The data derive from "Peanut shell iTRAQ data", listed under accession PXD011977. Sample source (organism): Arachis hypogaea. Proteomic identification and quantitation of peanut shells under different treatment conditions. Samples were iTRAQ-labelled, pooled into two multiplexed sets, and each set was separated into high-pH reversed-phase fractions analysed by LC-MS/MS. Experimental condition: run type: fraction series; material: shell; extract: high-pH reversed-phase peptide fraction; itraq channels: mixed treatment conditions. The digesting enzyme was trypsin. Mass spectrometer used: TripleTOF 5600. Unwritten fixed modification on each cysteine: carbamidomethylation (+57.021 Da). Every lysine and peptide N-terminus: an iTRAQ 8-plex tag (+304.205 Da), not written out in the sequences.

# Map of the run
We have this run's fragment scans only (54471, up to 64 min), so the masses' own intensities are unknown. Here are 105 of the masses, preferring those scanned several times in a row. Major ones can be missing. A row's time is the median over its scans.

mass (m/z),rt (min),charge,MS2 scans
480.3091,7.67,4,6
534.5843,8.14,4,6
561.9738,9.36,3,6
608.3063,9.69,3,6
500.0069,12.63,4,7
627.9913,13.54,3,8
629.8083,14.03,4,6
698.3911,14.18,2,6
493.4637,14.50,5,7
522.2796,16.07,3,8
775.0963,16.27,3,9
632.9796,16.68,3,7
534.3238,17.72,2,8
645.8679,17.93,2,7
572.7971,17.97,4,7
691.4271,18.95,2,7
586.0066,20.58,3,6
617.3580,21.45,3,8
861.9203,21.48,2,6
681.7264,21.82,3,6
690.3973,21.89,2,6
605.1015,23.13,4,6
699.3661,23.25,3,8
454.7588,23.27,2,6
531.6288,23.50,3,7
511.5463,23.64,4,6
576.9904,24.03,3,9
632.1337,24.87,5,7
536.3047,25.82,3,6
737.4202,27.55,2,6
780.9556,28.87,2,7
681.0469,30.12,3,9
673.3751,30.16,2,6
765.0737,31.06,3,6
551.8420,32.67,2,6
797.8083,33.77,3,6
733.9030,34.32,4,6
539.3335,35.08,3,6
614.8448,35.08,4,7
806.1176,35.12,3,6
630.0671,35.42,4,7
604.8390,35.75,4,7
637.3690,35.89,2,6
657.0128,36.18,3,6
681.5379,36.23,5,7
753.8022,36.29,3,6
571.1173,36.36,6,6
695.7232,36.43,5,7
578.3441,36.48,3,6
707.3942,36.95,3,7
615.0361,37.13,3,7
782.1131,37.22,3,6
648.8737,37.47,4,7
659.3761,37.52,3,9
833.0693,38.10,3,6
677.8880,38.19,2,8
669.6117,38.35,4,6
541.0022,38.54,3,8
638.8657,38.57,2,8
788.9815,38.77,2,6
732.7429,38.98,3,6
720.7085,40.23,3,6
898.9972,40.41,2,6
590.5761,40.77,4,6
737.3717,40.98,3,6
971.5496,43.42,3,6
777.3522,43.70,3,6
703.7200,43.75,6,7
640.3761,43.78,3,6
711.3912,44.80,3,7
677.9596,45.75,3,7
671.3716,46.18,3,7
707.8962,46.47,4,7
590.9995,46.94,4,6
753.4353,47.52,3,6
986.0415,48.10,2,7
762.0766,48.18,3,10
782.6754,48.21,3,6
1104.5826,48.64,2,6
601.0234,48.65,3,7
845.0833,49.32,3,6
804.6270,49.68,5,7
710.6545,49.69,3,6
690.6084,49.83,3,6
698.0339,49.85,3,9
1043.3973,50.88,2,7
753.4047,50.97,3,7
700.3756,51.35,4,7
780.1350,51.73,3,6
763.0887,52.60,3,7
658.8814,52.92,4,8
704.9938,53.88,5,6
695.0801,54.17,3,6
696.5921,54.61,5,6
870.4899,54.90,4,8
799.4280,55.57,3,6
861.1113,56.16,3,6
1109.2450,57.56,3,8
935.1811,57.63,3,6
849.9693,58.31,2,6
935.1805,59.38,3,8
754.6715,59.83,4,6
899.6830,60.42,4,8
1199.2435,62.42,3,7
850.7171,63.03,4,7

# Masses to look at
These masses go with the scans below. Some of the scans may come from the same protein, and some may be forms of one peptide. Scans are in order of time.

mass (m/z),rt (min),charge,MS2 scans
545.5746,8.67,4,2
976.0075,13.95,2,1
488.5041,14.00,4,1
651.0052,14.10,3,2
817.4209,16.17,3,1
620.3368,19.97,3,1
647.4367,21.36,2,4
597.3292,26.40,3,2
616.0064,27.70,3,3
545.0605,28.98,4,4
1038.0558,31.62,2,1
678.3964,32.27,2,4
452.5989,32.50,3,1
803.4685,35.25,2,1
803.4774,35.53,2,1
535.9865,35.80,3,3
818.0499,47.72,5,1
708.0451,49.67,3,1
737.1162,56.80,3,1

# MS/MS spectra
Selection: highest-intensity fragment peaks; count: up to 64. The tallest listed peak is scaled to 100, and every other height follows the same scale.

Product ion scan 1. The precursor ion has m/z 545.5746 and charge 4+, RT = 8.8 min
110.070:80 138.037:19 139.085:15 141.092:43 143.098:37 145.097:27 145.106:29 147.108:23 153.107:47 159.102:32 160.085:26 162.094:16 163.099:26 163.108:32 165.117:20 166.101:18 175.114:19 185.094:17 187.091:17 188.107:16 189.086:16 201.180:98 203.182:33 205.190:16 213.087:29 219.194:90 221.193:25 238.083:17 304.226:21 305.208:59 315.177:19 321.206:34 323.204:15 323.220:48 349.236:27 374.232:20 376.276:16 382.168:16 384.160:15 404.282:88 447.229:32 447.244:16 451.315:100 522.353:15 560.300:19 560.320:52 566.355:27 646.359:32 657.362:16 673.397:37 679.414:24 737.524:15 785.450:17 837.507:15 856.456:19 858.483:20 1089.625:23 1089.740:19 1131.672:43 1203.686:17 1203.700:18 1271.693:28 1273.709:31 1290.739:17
Proposed peptide: KHEEASPLLDK (confident)
Ion assignments: 110.070 (imm. H), 451.315 (y1), 566.355 (y2), 737.524 (b1), 1203.700 (b5), 1273.709 (b6-NH3), 1290.739 (b6)

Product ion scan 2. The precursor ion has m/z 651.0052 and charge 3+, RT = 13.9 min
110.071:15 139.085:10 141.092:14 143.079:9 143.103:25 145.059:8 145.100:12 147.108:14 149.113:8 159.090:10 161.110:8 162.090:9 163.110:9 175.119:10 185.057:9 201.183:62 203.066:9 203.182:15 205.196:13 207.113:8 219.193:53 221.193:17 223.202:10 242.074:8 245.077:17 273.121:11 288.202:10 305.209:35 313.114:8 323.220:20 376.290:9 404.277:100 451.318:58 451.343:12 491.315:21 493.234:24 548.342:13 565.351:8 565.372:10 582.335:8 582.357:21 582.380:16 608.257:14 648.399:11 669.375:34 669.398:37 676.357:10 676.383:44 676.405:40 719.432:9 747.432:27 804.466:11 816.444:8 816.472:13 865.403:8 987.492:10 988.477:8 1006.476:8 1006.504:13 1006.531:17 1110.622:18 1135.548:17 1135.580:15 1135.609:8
Proposed peptide: VSGQAGSDEFSMK (confident)
Ion assignments: 273.121 (int. SGQ), 376.290 (a1), 404.277 (b1), 451.318 (y1), 491.315 (b2), 548.342 (b3), 582.357 (y2), 648.399 (a4), 669.398 (y3), 676.383 (b4), 719.432 (a5), 747.432 (b5), 804.466 (b6), 816.472 (y4), 1006.504 (b8), 1135.548 (b9)

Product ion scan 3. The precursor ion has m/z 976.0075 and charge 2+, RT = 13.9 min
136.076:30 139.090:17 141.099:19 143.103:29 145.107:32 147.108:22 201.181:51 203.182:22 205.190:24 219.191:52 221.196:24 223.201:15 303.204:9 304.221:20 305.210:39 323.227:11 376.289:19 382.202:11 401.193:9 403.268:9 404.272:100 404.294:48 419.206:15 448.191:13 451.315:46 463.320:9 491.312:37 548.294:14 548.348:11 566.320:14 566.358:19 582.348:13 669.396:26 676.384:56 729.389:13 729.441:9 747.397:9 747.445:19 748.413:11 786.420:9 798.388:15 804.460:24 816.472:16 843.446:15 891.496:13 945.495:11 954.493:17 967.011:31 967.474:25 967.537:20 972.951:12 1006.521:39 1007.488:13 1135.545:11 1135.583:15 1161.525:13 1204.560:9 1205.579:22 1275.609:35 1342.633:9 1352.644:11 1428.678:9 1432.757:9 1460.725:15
Same neutral mass as scan 2, in a different charge state and at about the same time. Recurring here: that scan's b5, b6, b8, b9, y1, y2, y3 and y4.
Proposed peptide: VSGQAGSDEFSMK (confident)
Ion assignments: 305.210 (tag ion), 376.289 (a1), 451.315 (y1), 463.320 (a2), 491.312 (b2), 582.348 (y2), 669.396 (y3), 676.384 (b4), 747.445 (b5), 804.460 (b6), 816.472 (y4), 891.496 (b7), 945.495 (y5), 967.011 (precursor-H2O 2+), 967.474 (precursor-NH3 2+), 1006.521 (b8), 1135.545 (b9), 1204.560 (y8), 1275.609 (y9), 1352.644 (b11-NH3), 1460.725 (y11)

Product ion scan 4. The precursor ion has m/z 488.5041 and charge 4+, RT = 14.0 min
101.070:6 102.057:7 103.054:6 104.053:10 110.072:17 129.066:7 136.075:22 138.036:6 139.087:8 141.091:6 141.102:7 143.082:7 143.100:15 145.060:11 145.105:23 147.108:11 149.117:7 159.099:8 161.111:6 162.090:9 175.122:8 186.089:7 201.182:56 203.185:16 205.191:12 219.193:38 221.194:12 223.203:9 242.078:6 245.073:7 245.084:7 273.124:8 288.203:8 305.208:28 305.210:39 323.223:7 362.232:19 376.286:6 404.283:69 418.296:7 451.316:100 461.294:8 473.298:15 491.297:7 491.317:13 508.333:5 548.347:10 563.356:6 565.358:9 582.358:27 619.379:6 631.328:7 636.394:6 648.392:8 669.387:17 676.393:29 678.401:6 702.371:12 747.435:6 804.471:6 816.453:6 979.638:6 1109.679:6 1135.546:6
The same neutral mass as scan 2, in a different charge state and at about the same time. Shared peaks include that scan's b2, b4, b5, b9, y1, y2, y3 and y4.
Proposed peptide: VSGQAGSDEFSMK (confident)
Ion assignments: 101.070 (imm. Q), 104.053 (imm. M), 305.210 (tag ion), 376.286 (a1), 404.283 (b1), 451.316 (y1), 473.298 (b2-H2O), 491.317 (b2), 582.358 (y2), 669.387 (y3), 676.393 (b4), 747.435 (b5), 816.453 (y4), 1135.546 (b9)

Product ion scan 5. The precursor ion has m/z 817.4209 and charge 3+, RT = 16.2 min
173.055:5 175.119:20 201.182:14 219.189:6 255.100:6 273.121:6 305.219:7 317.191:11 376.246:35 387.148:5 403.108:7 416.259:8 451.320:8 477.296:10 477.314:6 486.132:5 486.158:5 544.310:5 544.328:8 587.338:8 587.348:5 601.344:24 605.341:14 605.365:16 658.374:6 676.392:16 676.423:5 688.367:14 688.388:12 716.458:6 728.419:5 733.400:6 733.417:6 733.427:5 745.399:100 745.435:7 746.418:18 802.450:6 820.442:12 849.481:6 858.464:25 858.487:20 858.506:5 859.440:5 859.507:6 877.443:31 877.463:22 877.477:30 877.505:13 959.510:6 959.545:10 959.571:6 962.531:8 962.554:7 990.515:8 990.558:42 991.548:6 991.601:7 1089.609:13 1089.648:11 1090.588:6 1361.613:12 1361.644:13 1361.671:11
Proposed peptide: ATQAGSGLVGDDDTLGSGGAVAAR (confident)
Ion assignments: 173.055 (int. GD), 175.119 (y1), 273.121 (int. AGSG), 317.191 (y3), 376.246 (b1), 387.148 (int. VGDD), 403.108 (int. GDDD), 416.259 (y4), 477.296 (b2), 544.328 (y6), 587.348 (b3-H2O), 601.344 (y7), 605.365 (b3), 658.374 (b4-H2O), 676.392 (b4), 688.367 (y8), 733.417 (b5), 745.399 (y9), 802.450 (b6-H2O), 820.442 (b6), 858.487 (y10), 877.463 (b7), 959.510 (y11), 962.554 (a8), 990.558 (b8), 1089.609 (b9), 1361.644 (y15)

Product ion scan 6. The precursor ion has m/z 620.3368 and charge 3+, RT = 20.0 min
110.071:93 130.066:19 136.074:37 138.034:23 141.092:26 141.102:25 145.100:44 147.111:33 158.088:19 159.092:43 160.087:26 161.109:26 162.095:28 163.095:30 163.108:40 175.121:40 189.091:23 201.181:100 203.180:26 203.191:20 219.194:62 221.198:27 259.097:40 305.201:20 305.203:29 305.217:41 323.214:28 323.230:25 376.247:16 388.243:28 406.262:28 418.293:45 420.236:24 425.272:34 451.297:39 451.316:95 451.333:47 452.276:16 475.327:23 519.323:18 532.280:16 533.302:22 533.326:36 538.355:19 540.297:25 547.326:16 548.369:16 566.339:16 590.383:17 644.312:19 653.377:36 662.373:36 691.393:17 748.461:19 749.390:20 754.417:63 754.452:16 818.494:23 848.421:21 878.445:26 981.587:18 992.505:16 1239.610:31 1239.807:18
Proposed peptide: IDESENLTLDHIR (confident)
Ion assignments: 110.071 (imm. H), 175.121 (y1), 305.217 (tag ion), 418.293 (b1), 425.272 (y3), 533.326 (b2), 540.297 (y4), 653.377 (y5), 662.373 (b3), 749.390 (b4), 754.417 (y6), 878.445 (b5), 992.505 (b6)

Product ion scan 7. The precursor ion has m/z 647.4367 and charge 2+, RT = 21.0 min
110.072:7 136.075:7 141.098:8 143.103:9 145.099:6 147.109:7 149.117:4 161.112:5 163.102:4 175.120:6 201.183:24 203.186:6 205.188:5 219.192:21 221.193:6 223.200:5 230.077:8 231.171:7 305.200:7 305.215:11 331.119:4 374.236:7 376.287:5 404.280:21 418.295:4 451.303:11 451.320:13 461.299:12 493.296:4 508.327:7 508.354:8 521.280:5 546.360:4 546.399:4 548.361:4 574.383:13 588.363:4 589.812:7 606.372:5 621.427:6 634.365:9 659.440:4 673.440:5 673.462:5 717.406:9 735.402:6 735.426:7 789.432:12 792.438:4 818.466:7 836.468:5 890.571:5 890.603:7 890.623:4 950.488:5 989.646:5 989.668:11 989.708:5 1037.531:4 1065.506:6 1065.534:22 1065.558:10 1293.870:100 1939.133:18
Proposed peptide: VGLVIGK (probable)
Ion assignments: 305.215 (tag ion), 376.287 (a1), 404.280 (b1), 451.320 (y1), 461.299 (b2), 546.399 (a3), 574.383 (b3), 621.427 (y3), 673.462 (b4), 890.603 (y6), 1293.870 (precursor)

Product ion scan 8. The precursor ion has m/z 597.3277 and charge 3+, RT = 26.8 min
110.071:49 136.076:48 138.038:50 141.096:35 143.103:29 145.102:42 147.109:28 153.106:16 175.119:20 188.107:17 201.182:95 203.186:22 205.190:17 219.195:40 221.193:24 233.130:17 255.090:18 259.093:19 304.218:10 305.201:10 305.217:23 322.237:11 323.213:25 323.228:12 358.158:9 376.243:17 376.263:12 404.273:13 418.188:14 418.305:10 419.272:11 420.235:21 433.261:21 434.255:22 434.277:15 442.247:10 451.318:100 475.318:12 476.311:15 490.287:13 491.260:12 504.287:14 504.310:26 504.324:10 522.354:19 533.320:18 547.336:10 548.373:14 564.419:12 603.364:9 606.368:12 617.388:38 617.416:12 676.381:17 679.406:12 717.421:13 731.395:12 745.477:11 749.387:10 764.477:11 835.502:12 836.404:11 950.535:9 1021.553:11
Proposed peptide: DLESISMVCK (unlikely)
Ion assignments: 420.235 (b1), 451.318 (y1), 533.320 (b2), 731.395 (b4-H2O), 749.387 (b4)

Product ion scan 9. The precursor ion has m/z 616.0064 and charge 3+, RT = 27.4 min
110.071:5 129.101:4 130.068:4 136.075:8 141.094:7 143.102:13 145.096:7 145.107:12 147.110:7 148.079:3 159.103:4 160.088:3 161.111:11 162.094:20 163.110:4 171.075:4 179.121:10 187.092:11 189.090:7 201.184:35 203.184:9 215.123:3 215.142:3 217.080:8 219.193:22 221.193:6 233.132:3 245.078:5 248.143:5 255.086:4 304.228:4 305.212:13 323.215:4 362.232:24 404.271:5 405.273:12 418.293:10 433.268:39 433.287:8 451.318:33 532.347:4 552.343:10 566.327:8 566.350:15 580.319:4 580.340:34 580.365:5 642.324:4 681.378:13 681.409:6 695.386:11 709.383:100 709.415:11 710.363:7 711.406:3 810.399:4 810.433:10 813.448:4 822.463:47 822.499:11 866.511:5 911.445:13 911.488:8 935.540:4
Proposed peptide: GAFELITDEDK (confident)
Ion assignments: 217.080 (int. TD), 305.212 (tag ion), 362.232 (b1), 405.273 (a2), 433.268 (b2), 451.318 (y1), 552.343 (a3), 566.350 (y2), 580.340 (b3), 695.386 (y3), 709.383 (b4), 810.399 (y4), 822.463 (b5), 911.445 (y5), 935.540 (b6)

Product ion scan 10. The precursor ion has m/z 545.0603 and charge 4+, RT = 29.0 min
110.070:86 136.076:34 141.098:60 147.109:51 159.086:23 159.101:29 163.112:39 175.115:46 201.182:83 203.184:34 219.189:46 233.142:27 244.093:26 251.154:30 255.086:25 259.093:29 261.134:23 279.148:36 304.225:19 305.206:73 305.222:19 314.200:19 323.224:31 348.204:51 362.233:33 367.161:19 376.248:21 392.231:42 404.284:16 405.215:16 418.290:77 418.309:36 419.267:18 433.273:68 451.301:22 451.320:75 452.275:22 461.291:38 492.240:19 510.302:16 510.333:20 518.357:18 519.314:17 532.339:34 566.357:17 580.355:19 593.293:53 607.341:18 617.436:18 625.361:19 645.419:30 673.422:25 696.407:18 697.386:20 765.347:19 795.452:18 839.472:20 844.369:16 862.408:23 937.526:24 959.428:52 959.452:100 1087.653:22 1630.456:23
Proposed peptide: IQVIPLHLPPGDTSTER (confident)
Ion assignments: 110.070 (imm. H), 348.204 (int. PLH), 367.161 (int. PPGD), 405.215 (y3), 418.290 (b1), 461.291 (int. IPLH), 492.240 (y4), 518.357 (a2), 593.293 (y5), 617.436 (a3), 645.419 (b3), 765.347 (y7), 844.369 (y8-H2O), 937.526 (b15 2+), 959.452 (y9)

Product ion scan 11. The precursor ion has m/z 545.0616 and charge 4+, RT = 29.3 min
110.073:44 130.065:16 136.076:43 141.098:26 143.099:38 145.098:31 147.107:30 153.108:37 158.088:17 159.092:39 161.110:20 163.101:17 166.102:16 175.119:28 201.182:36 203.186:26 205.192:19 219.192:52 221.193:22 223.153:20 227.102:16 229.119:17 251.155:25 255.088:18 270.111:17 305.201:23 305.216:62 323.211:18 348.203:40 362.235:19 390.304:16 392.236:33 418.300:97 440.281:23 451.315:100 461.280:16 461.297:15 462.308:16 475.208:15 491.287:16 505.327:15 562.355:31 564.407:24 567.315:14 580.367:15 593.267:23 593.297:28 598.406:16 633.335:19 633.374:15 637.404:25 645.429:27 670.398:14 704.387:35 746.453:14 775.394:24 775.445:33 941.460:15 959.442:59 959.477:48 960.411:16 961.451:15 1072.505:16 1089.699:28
Same precursor as scan 10 and at about the same time. Recurring here: scan 10's b1, b3, y5 and y9.
Proposed peptide: IQVIPLHLPPGDTSTER (probable)
Ion assignments: 110.073 (imm. H), 175.119 (y1), 305.216 (tag ion), 390.304 (a1), 418.300 (b1), 475.208 (y4-NH3), 593.297 (y5), 645.429 (b3), 959.442 (y9)

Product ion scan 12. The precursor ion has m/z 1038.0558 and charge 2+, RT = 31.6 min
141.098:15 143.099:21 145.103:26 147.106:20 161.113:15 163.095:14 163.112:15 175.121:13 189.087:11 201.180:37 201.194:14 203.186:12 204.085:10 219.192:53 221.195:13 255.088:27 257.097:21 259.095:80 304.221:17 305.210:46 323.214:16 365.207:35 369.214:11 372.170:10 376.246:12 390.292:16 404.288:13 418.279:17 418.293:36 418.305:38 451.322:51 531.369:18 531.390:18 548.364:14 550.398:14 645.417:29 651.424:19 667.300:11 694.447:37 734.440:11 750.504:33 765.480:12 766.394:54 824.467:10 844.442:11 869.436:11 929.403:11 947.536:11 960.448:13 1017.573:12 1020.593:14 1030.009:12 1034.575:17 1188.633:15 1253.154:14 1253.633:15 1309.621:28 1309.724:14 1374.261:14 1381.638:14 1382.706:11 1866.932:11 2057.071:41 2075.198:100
Proposed peptide: IIYAGVNASDVNFSSGR via the M+1 peak (likely)
Ion assignments: 175.121 (y1), 418.293 (b1), 531.390 (b2), 694.447 (b3), 765.480 (b4), 766.394 (y7), 1309.621 (y13)

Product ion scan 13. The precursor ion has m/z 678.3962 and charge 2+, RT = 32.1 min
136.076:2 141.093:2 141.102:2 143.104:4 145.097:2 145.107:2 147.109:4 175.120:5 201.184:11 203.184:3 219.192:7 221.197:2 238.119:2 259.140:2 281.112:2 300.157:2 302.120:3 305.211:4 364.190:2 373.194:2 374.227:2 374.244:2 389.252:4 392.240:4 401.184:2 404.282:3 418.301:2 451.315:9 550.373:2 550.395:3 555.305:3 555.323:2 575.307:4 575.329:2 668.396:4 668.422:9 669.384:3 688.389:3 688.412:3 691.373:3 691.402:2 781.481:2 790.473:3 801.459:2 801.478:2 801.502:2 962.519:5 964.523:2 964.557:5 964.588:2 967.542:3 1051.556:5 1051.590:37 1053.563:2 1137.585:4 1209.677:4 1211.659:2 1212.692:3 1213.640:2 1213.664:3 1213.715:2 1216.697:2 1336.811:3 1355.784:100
Proposed peptide: SYILGELTR (probable)
Ion assignments: 136.076 (imm. Y), 175.120 (y1), 259.140 (y2-NH3), 305.211 (tag ion), 389.252 (y3), 392.240 (b1), 555.305 (b2), 575.307 (y5), 668.396 (b3), 669.384 (precursor-H2O 2+), 688.389 (y6), 781.481 (b4), 801.478 (y7), 964.557 (y8), 967.542 (b6), 1355.784 (precursor)

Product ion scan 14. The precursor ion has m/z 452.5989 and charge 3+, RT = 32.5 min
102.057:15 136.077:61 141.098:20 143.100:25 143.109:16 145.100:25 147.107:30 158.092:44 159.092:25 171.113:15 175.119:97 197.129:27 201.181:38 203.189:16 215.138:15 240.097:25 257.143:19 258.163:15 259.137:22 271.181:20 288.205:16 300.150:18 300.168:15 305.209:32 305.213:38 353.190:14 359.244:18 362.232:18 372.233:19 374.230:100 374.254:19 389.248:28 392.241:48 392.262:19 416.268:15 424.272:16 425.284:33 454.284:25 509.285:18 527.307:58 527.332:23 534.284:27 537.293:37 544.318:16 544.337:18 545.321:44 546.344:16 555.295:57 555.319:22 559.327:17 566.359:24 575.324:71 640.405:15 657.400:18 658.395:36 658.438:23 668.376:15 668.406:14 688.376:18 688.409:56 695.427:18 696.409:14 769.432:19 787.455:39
Same neutral mass as scan 13, in a different charge state and at about the same time. Recurring here: scan 13's b1, b3, y1 and y3.
Proposed peptide: SYILGELTR (confident)
Ion assignments: 102.057 (imm. E), 136.077 (imm. Y), 158.092 (y1-NH3), 175.119 (y1), 258.163 (y2-H2O), 259.137 (y2-NH3), 305.213 (tag ion), 372.233 (y3-NH3), 389.248 (y3), 392.241 (b1), 527.307 (a2), 537.293 (b2-H2O), 555.319 (b2), 575.324 (y5), 640.405 (a3), 668.406 (b3), 688.409 (y6)

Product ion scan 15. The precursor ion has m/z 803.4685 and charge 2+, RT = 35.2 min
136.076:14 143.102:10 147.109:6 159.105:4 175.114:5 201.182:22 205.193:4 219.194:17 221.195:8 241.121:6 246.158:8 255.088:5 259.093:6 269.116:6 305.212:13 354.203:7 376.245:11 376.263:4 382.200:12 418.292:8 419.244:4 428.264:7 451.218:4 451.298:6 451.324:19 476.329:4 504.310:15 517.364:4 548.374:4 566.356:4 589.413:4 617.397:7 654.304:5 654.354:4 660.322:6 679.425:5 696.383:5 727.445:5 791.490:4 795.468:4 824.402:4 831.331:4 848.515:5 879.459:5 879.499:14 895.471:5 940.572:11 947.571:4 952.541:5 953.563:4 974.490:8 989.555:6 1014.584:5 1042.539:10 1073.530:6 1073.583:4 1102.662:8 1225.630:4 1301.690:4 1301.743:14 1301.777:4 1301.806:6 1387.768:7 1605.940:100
Proposed peptide: AQLFDYLK (probable)
Ion assignments: 136.076 (imm. Y), 305.212 (tag ion), 376.245 (b1), 451.324 (y1), 504.310 (b2), 617.397 (b3), 879.499 (b5), 989.555 (y5), 1042.539 (b6), 1102.662 (y6)

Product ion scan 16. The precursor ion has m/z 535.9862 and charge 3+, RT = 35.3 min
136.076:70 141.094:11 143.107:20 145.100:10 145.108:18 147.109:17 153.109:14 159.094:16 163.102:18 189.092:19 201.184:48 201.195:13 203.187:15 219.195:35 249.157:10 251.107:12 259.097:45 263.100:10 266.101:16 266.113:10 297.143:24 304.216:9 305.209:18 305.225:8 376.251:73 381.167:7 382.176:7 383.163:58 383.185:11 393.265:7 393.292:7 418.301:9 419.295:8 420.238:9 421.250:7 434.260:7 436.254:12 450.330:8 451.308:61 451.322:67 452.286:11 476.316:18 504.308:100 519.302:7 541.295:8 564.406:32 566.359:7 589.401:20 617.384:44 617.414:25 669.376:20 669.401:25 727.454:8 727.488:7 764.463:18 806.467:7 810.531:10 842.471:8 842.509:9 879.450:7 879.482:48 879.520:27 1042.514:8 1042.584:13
Same neutral mass as scan 15, in a different charge state and at about the same time. Shared peaks include that scan's b1, b2, b3, b5 and y1.
Proposed peptide: AQLFDYLK (confident)
Ion assignments: 136.076 (imm. Y), 376.251 (b1), 451.322 (y1), 476.316 (a2), 504.308 (b2), 564.406 (y2), 589.401 (a3), 617.384 (b3), 727.454 (y3), 764.463 (b4), 842.509 (y4), 879.482 (b5)

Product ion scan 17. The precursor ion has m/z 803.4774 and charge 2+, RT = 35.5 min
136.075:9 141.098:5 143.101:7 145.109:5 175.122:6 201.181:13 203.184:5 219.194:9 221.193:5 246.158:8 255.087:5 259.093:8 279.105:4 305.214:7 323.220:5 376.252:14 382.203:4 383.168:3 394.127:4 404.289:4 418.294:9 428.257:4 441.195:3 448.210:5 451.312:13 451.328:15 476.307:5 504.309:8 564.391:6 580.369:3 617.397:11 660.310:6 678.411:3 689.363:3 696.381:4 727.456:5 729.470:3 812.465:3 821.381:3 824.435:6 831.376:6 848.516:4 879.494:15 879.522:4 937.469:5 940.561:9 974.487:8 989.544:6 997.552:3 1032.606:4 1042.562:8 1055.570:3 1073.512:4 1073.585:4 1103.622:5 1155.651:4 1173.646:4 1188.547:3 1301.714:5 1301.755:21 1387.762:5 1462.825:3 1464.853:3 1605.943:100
Same neutral mass as scan 16, at another charge and at about the same time. The peaks in common include that scan's b1, b2, b3, b5, y1 and y3.
Proposed peptide: AQLFDYLK (confident)
Ion assignments: 136.075 (imm. Y), 305.214 (tag ion), 376.252 (b1), 451.312 (y1), 476.307 (a2), 504.309 (b2), 564.391 (y2), 617.397 (b3), 727.456 (y3), 879.494 (b5), 989.544 (y5), 1042.562 (b6), 1155.651 (b7), 1605.943 (precursor)

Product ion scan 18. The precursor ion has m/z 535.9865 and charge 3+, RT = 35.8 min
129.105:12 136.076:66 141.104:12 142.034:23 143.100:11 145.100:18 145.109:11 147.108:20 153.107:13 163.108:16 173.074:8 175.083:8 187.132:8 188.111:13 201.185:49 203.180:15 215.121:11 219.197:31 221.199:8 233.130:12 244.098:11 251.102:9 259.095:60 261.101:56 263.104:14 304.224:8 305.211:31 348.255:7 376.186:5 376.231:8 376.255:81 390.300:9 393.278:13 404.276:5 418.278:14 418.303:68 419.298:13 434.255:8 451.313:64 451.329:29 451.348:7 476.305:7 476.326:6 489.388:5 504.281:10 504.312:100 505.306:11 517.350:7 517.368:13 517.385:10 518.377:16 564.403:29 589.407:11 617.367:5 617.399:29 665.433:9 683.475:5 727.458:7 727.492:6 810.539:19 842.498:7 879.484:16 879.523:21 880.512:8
The same precursor as scan 16 and at about the same time. Shared peaks include that scan's b1, b2, b3, b5, y1, y2, y3 and y4.
Proposed peptide: AQLFDYLK (confident)
Ion assignments: 136.076 (imm. Y), 348.255 (a1), 376.186 (int. LFD), 376.255 (b1), 451.313 (y1), 476.305 (a2), 504.312 (b2), 564.403 (y2), 589.407 (a3), 617.399 (b3), 727.458 (y3), 842.498 (y4), 879.484 (b5)

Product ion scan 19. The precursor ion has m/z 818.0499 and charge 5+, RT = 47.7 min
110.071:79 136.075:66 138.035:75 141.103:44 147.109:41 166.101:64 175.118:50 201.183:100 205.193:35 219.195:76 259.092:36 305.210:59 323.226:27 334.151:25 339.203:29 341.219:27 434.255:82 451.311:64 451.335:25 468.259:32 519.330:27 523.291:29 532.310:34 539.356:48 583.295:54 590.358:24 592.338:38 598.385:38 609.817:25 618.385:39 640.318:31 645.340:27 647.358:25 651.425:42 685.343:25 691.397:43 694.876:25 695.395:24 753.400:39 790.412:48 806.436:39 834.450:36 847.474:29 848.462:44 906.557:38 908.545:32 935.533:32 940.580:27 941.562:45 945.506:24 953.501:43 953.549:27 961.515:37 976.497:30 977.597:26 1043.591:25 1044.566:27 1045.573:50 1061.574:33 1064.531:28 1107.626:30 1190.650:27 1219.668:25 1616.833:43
Proposed peptide: QNGWRVSLGVGAVPAVLLCVGSLFLEETPNSLIER via the M+1 peak (possible) / VSRSNPGAWLIIRPDGDGTWKPWGRLEAWR via the M+1 peak (unlikely)
Ion assignments under the best match: 175.118 (y1), 305.210 (tag ion), 523.291 (b6 2+), 790.412 (b4), 806.436 (b13-NH3 2+), 1045.573 (b6), 1219.668 (b21 2+)

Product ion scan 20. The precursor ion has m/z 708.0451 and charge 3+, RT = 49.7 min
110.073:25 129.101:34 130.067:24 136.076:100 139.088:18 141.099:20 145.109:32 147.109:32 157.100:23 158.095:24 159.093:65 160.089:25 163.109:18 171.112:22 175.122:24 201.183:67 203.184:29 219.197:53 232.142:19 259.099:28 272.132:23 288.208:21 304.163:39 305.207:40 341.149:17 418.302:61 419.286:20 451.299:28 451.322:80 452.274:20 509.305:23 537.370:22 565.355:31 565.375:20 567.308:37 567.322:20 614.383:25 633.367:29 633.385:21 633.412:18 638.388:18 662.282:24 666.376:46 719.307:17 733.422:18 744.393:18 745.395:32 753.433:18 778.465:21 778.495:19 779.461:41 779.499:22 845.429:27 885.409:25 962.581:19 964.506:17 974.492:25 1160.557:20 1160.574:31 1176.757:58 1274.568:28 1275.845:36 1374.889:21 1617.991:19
Proposed peptide: LFVGGLAWETPTEELR (likely)
Ion assignments: 158.095 (y1-NH3), 159.093 (imm. W), 175.122 (y1), 288.208 (y2), 418.302 (b1), 537.370 (a2), 565.375 (b2), 744.393 (y6), 778.465 (b5), 845.429 (y7), 962.581 (b7), 974.492 (y8), 1160.557 (y9)

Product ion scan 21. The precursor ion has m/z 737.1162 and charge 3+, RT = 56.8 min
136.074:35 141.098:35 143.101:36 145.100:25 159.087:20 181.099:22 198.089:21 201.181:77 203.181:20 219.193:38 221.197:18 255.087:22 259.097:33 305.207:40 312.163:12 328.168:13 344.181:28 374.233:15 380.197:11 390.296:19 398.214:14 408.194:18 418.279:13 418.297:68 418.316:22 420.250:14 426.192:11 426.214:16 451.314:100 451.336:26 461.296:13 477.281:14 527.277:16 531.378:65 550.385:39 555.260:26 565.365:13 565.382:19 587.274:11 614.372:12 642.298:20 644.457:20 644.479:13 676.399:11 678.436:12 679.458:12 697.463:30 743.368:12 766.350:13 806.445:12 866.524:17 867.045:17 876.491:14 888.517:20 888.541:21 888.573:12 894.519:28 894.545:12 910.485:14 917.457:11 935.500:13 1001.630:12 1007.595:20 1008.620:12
Proposed peptide: LLIEDIGELKPTIF (possible)
Ion assignments: 390.296 (a1), 418.297 (b1), 531.378 (b2), 644.457 (b3), 867.045 (b10 2+), 888.541 (b5), 1001.630 (b6)

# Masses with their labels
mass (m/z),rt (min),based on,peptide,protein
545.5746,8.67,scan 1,KHEEASPLLDK,Long-chain-fatty-acid--CoA ligase (A0A445D6G5)
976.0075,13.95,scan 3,VSGQAGSDEFSMK,Major facilitator superfamily (MFS) profile domain-containing protein (A0A445CXA7)
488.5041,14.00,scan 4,VSGQAGSDEFSMK,Major facilitator superfamily (MFS) profile domain-containing protein (A0A445CXA7)
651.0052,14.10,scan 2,VSGQAGSDEFSMK,Major facilitator superfamily (MFS) profile domain-containing protein (A0A445CXA7)
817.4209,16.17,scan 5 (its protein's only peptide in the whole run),ATQAGSGLVGDDDTLGSGGAVAAR,Cleavage and polyadenylation specificity factor 160 kDa subunit (A0A444YY22) (rests on one peptide)
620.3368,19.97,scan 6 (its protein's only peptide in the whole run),IDESENLTLDHIR,chorismate mutase (A0A444X8F9) (rests on one peptide)
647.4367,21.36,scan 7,VGLVIGK,Major facilitator superfamily (MFS) profile domain-containing protein (A0A445CXA7)
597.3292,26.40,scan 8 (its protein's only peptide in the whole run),DLESISMVCK (only a guess),"F-box/LRR-repeat protein 15-like leucin rich repeat domain-containing protein (A0A445BQN4), if the peptide is right (rests on one peptide)"
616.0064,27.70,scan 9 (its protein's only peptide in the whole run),GAFELITDEDK,Enoyl reductase (ER) domain-containing protein (A0A444X3N3) (rests on one peptide)
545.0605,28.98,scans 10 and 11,IQVIPLHLPPGDTSTER,Major facilitator superfamily (MFS) profile domain-containing protein (A0A445CXA7)
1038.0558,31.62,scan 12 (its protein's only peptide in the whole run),IIYAGVNASDVNFSSGR via the M+1 peak (uncertain),"Enoyl reductase (ER) domain-containing protein (A0A444X3N3), if the peptide is right (rests on one peptide)"
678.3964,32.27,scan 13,SYILGELTR,Long-chain-fatty-acid--CoA ligase (A0A445D6G5)
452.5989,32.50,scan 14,SYILGELTR,Long-chain-fatty-acid--CoA ligase (A0A445D6G5)
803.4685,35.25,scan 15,AQLFDYLK,Nop domain-containing protein (A0A445E2V1)
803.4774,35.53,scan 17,AQLFDYLK,Nop domain-containing protein (A0A445E2V1)
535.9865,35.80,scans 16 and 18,AQLFDYLK,Nop domain-containing protein (A0A445E2V1)
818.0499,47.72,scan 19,QNGWRVSLGVGAVPAVLLCVGSLFLEETPNSLIER via the M+1 peak (only a guess),"Major facilitator superfamily (MFS) profile domain-containing protein (A0A445CXA7), if the peptide is right"
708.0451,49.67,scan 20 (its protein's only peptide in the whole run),LFVGGLAWETPTEELR (uncertain),"RRM domain-containing protein (A0A445C9E6), if the peptide is right (rests on one peptide)"
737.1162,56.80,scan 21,LLIEDIGELKPTIF (only a guess),"Long-chain-fatty-acid--CoA ligase (A0A445D6G5), if the peptide is right"

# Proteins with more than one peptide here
- Scans 1, 13 and 14: 2 peptides of Long-chain-fatty-acid--CoA ligase (Ahy_A05g024709, A0A445D6G5). These scans cover residues 375-385 and 605-613 of its 674 residues. Scan 21 may belong here too.
- Scans 2, 3, 4, 7, 10 and 11: 3 peptides of Major facilitator superfamily (MFS) profile domain-containing protein (Ahy_A06g030758, A0A445CXA7). These scans cover residues 210-222, 228-234 and 250-266 of its 1181 residues. Scan 19 may belong here too.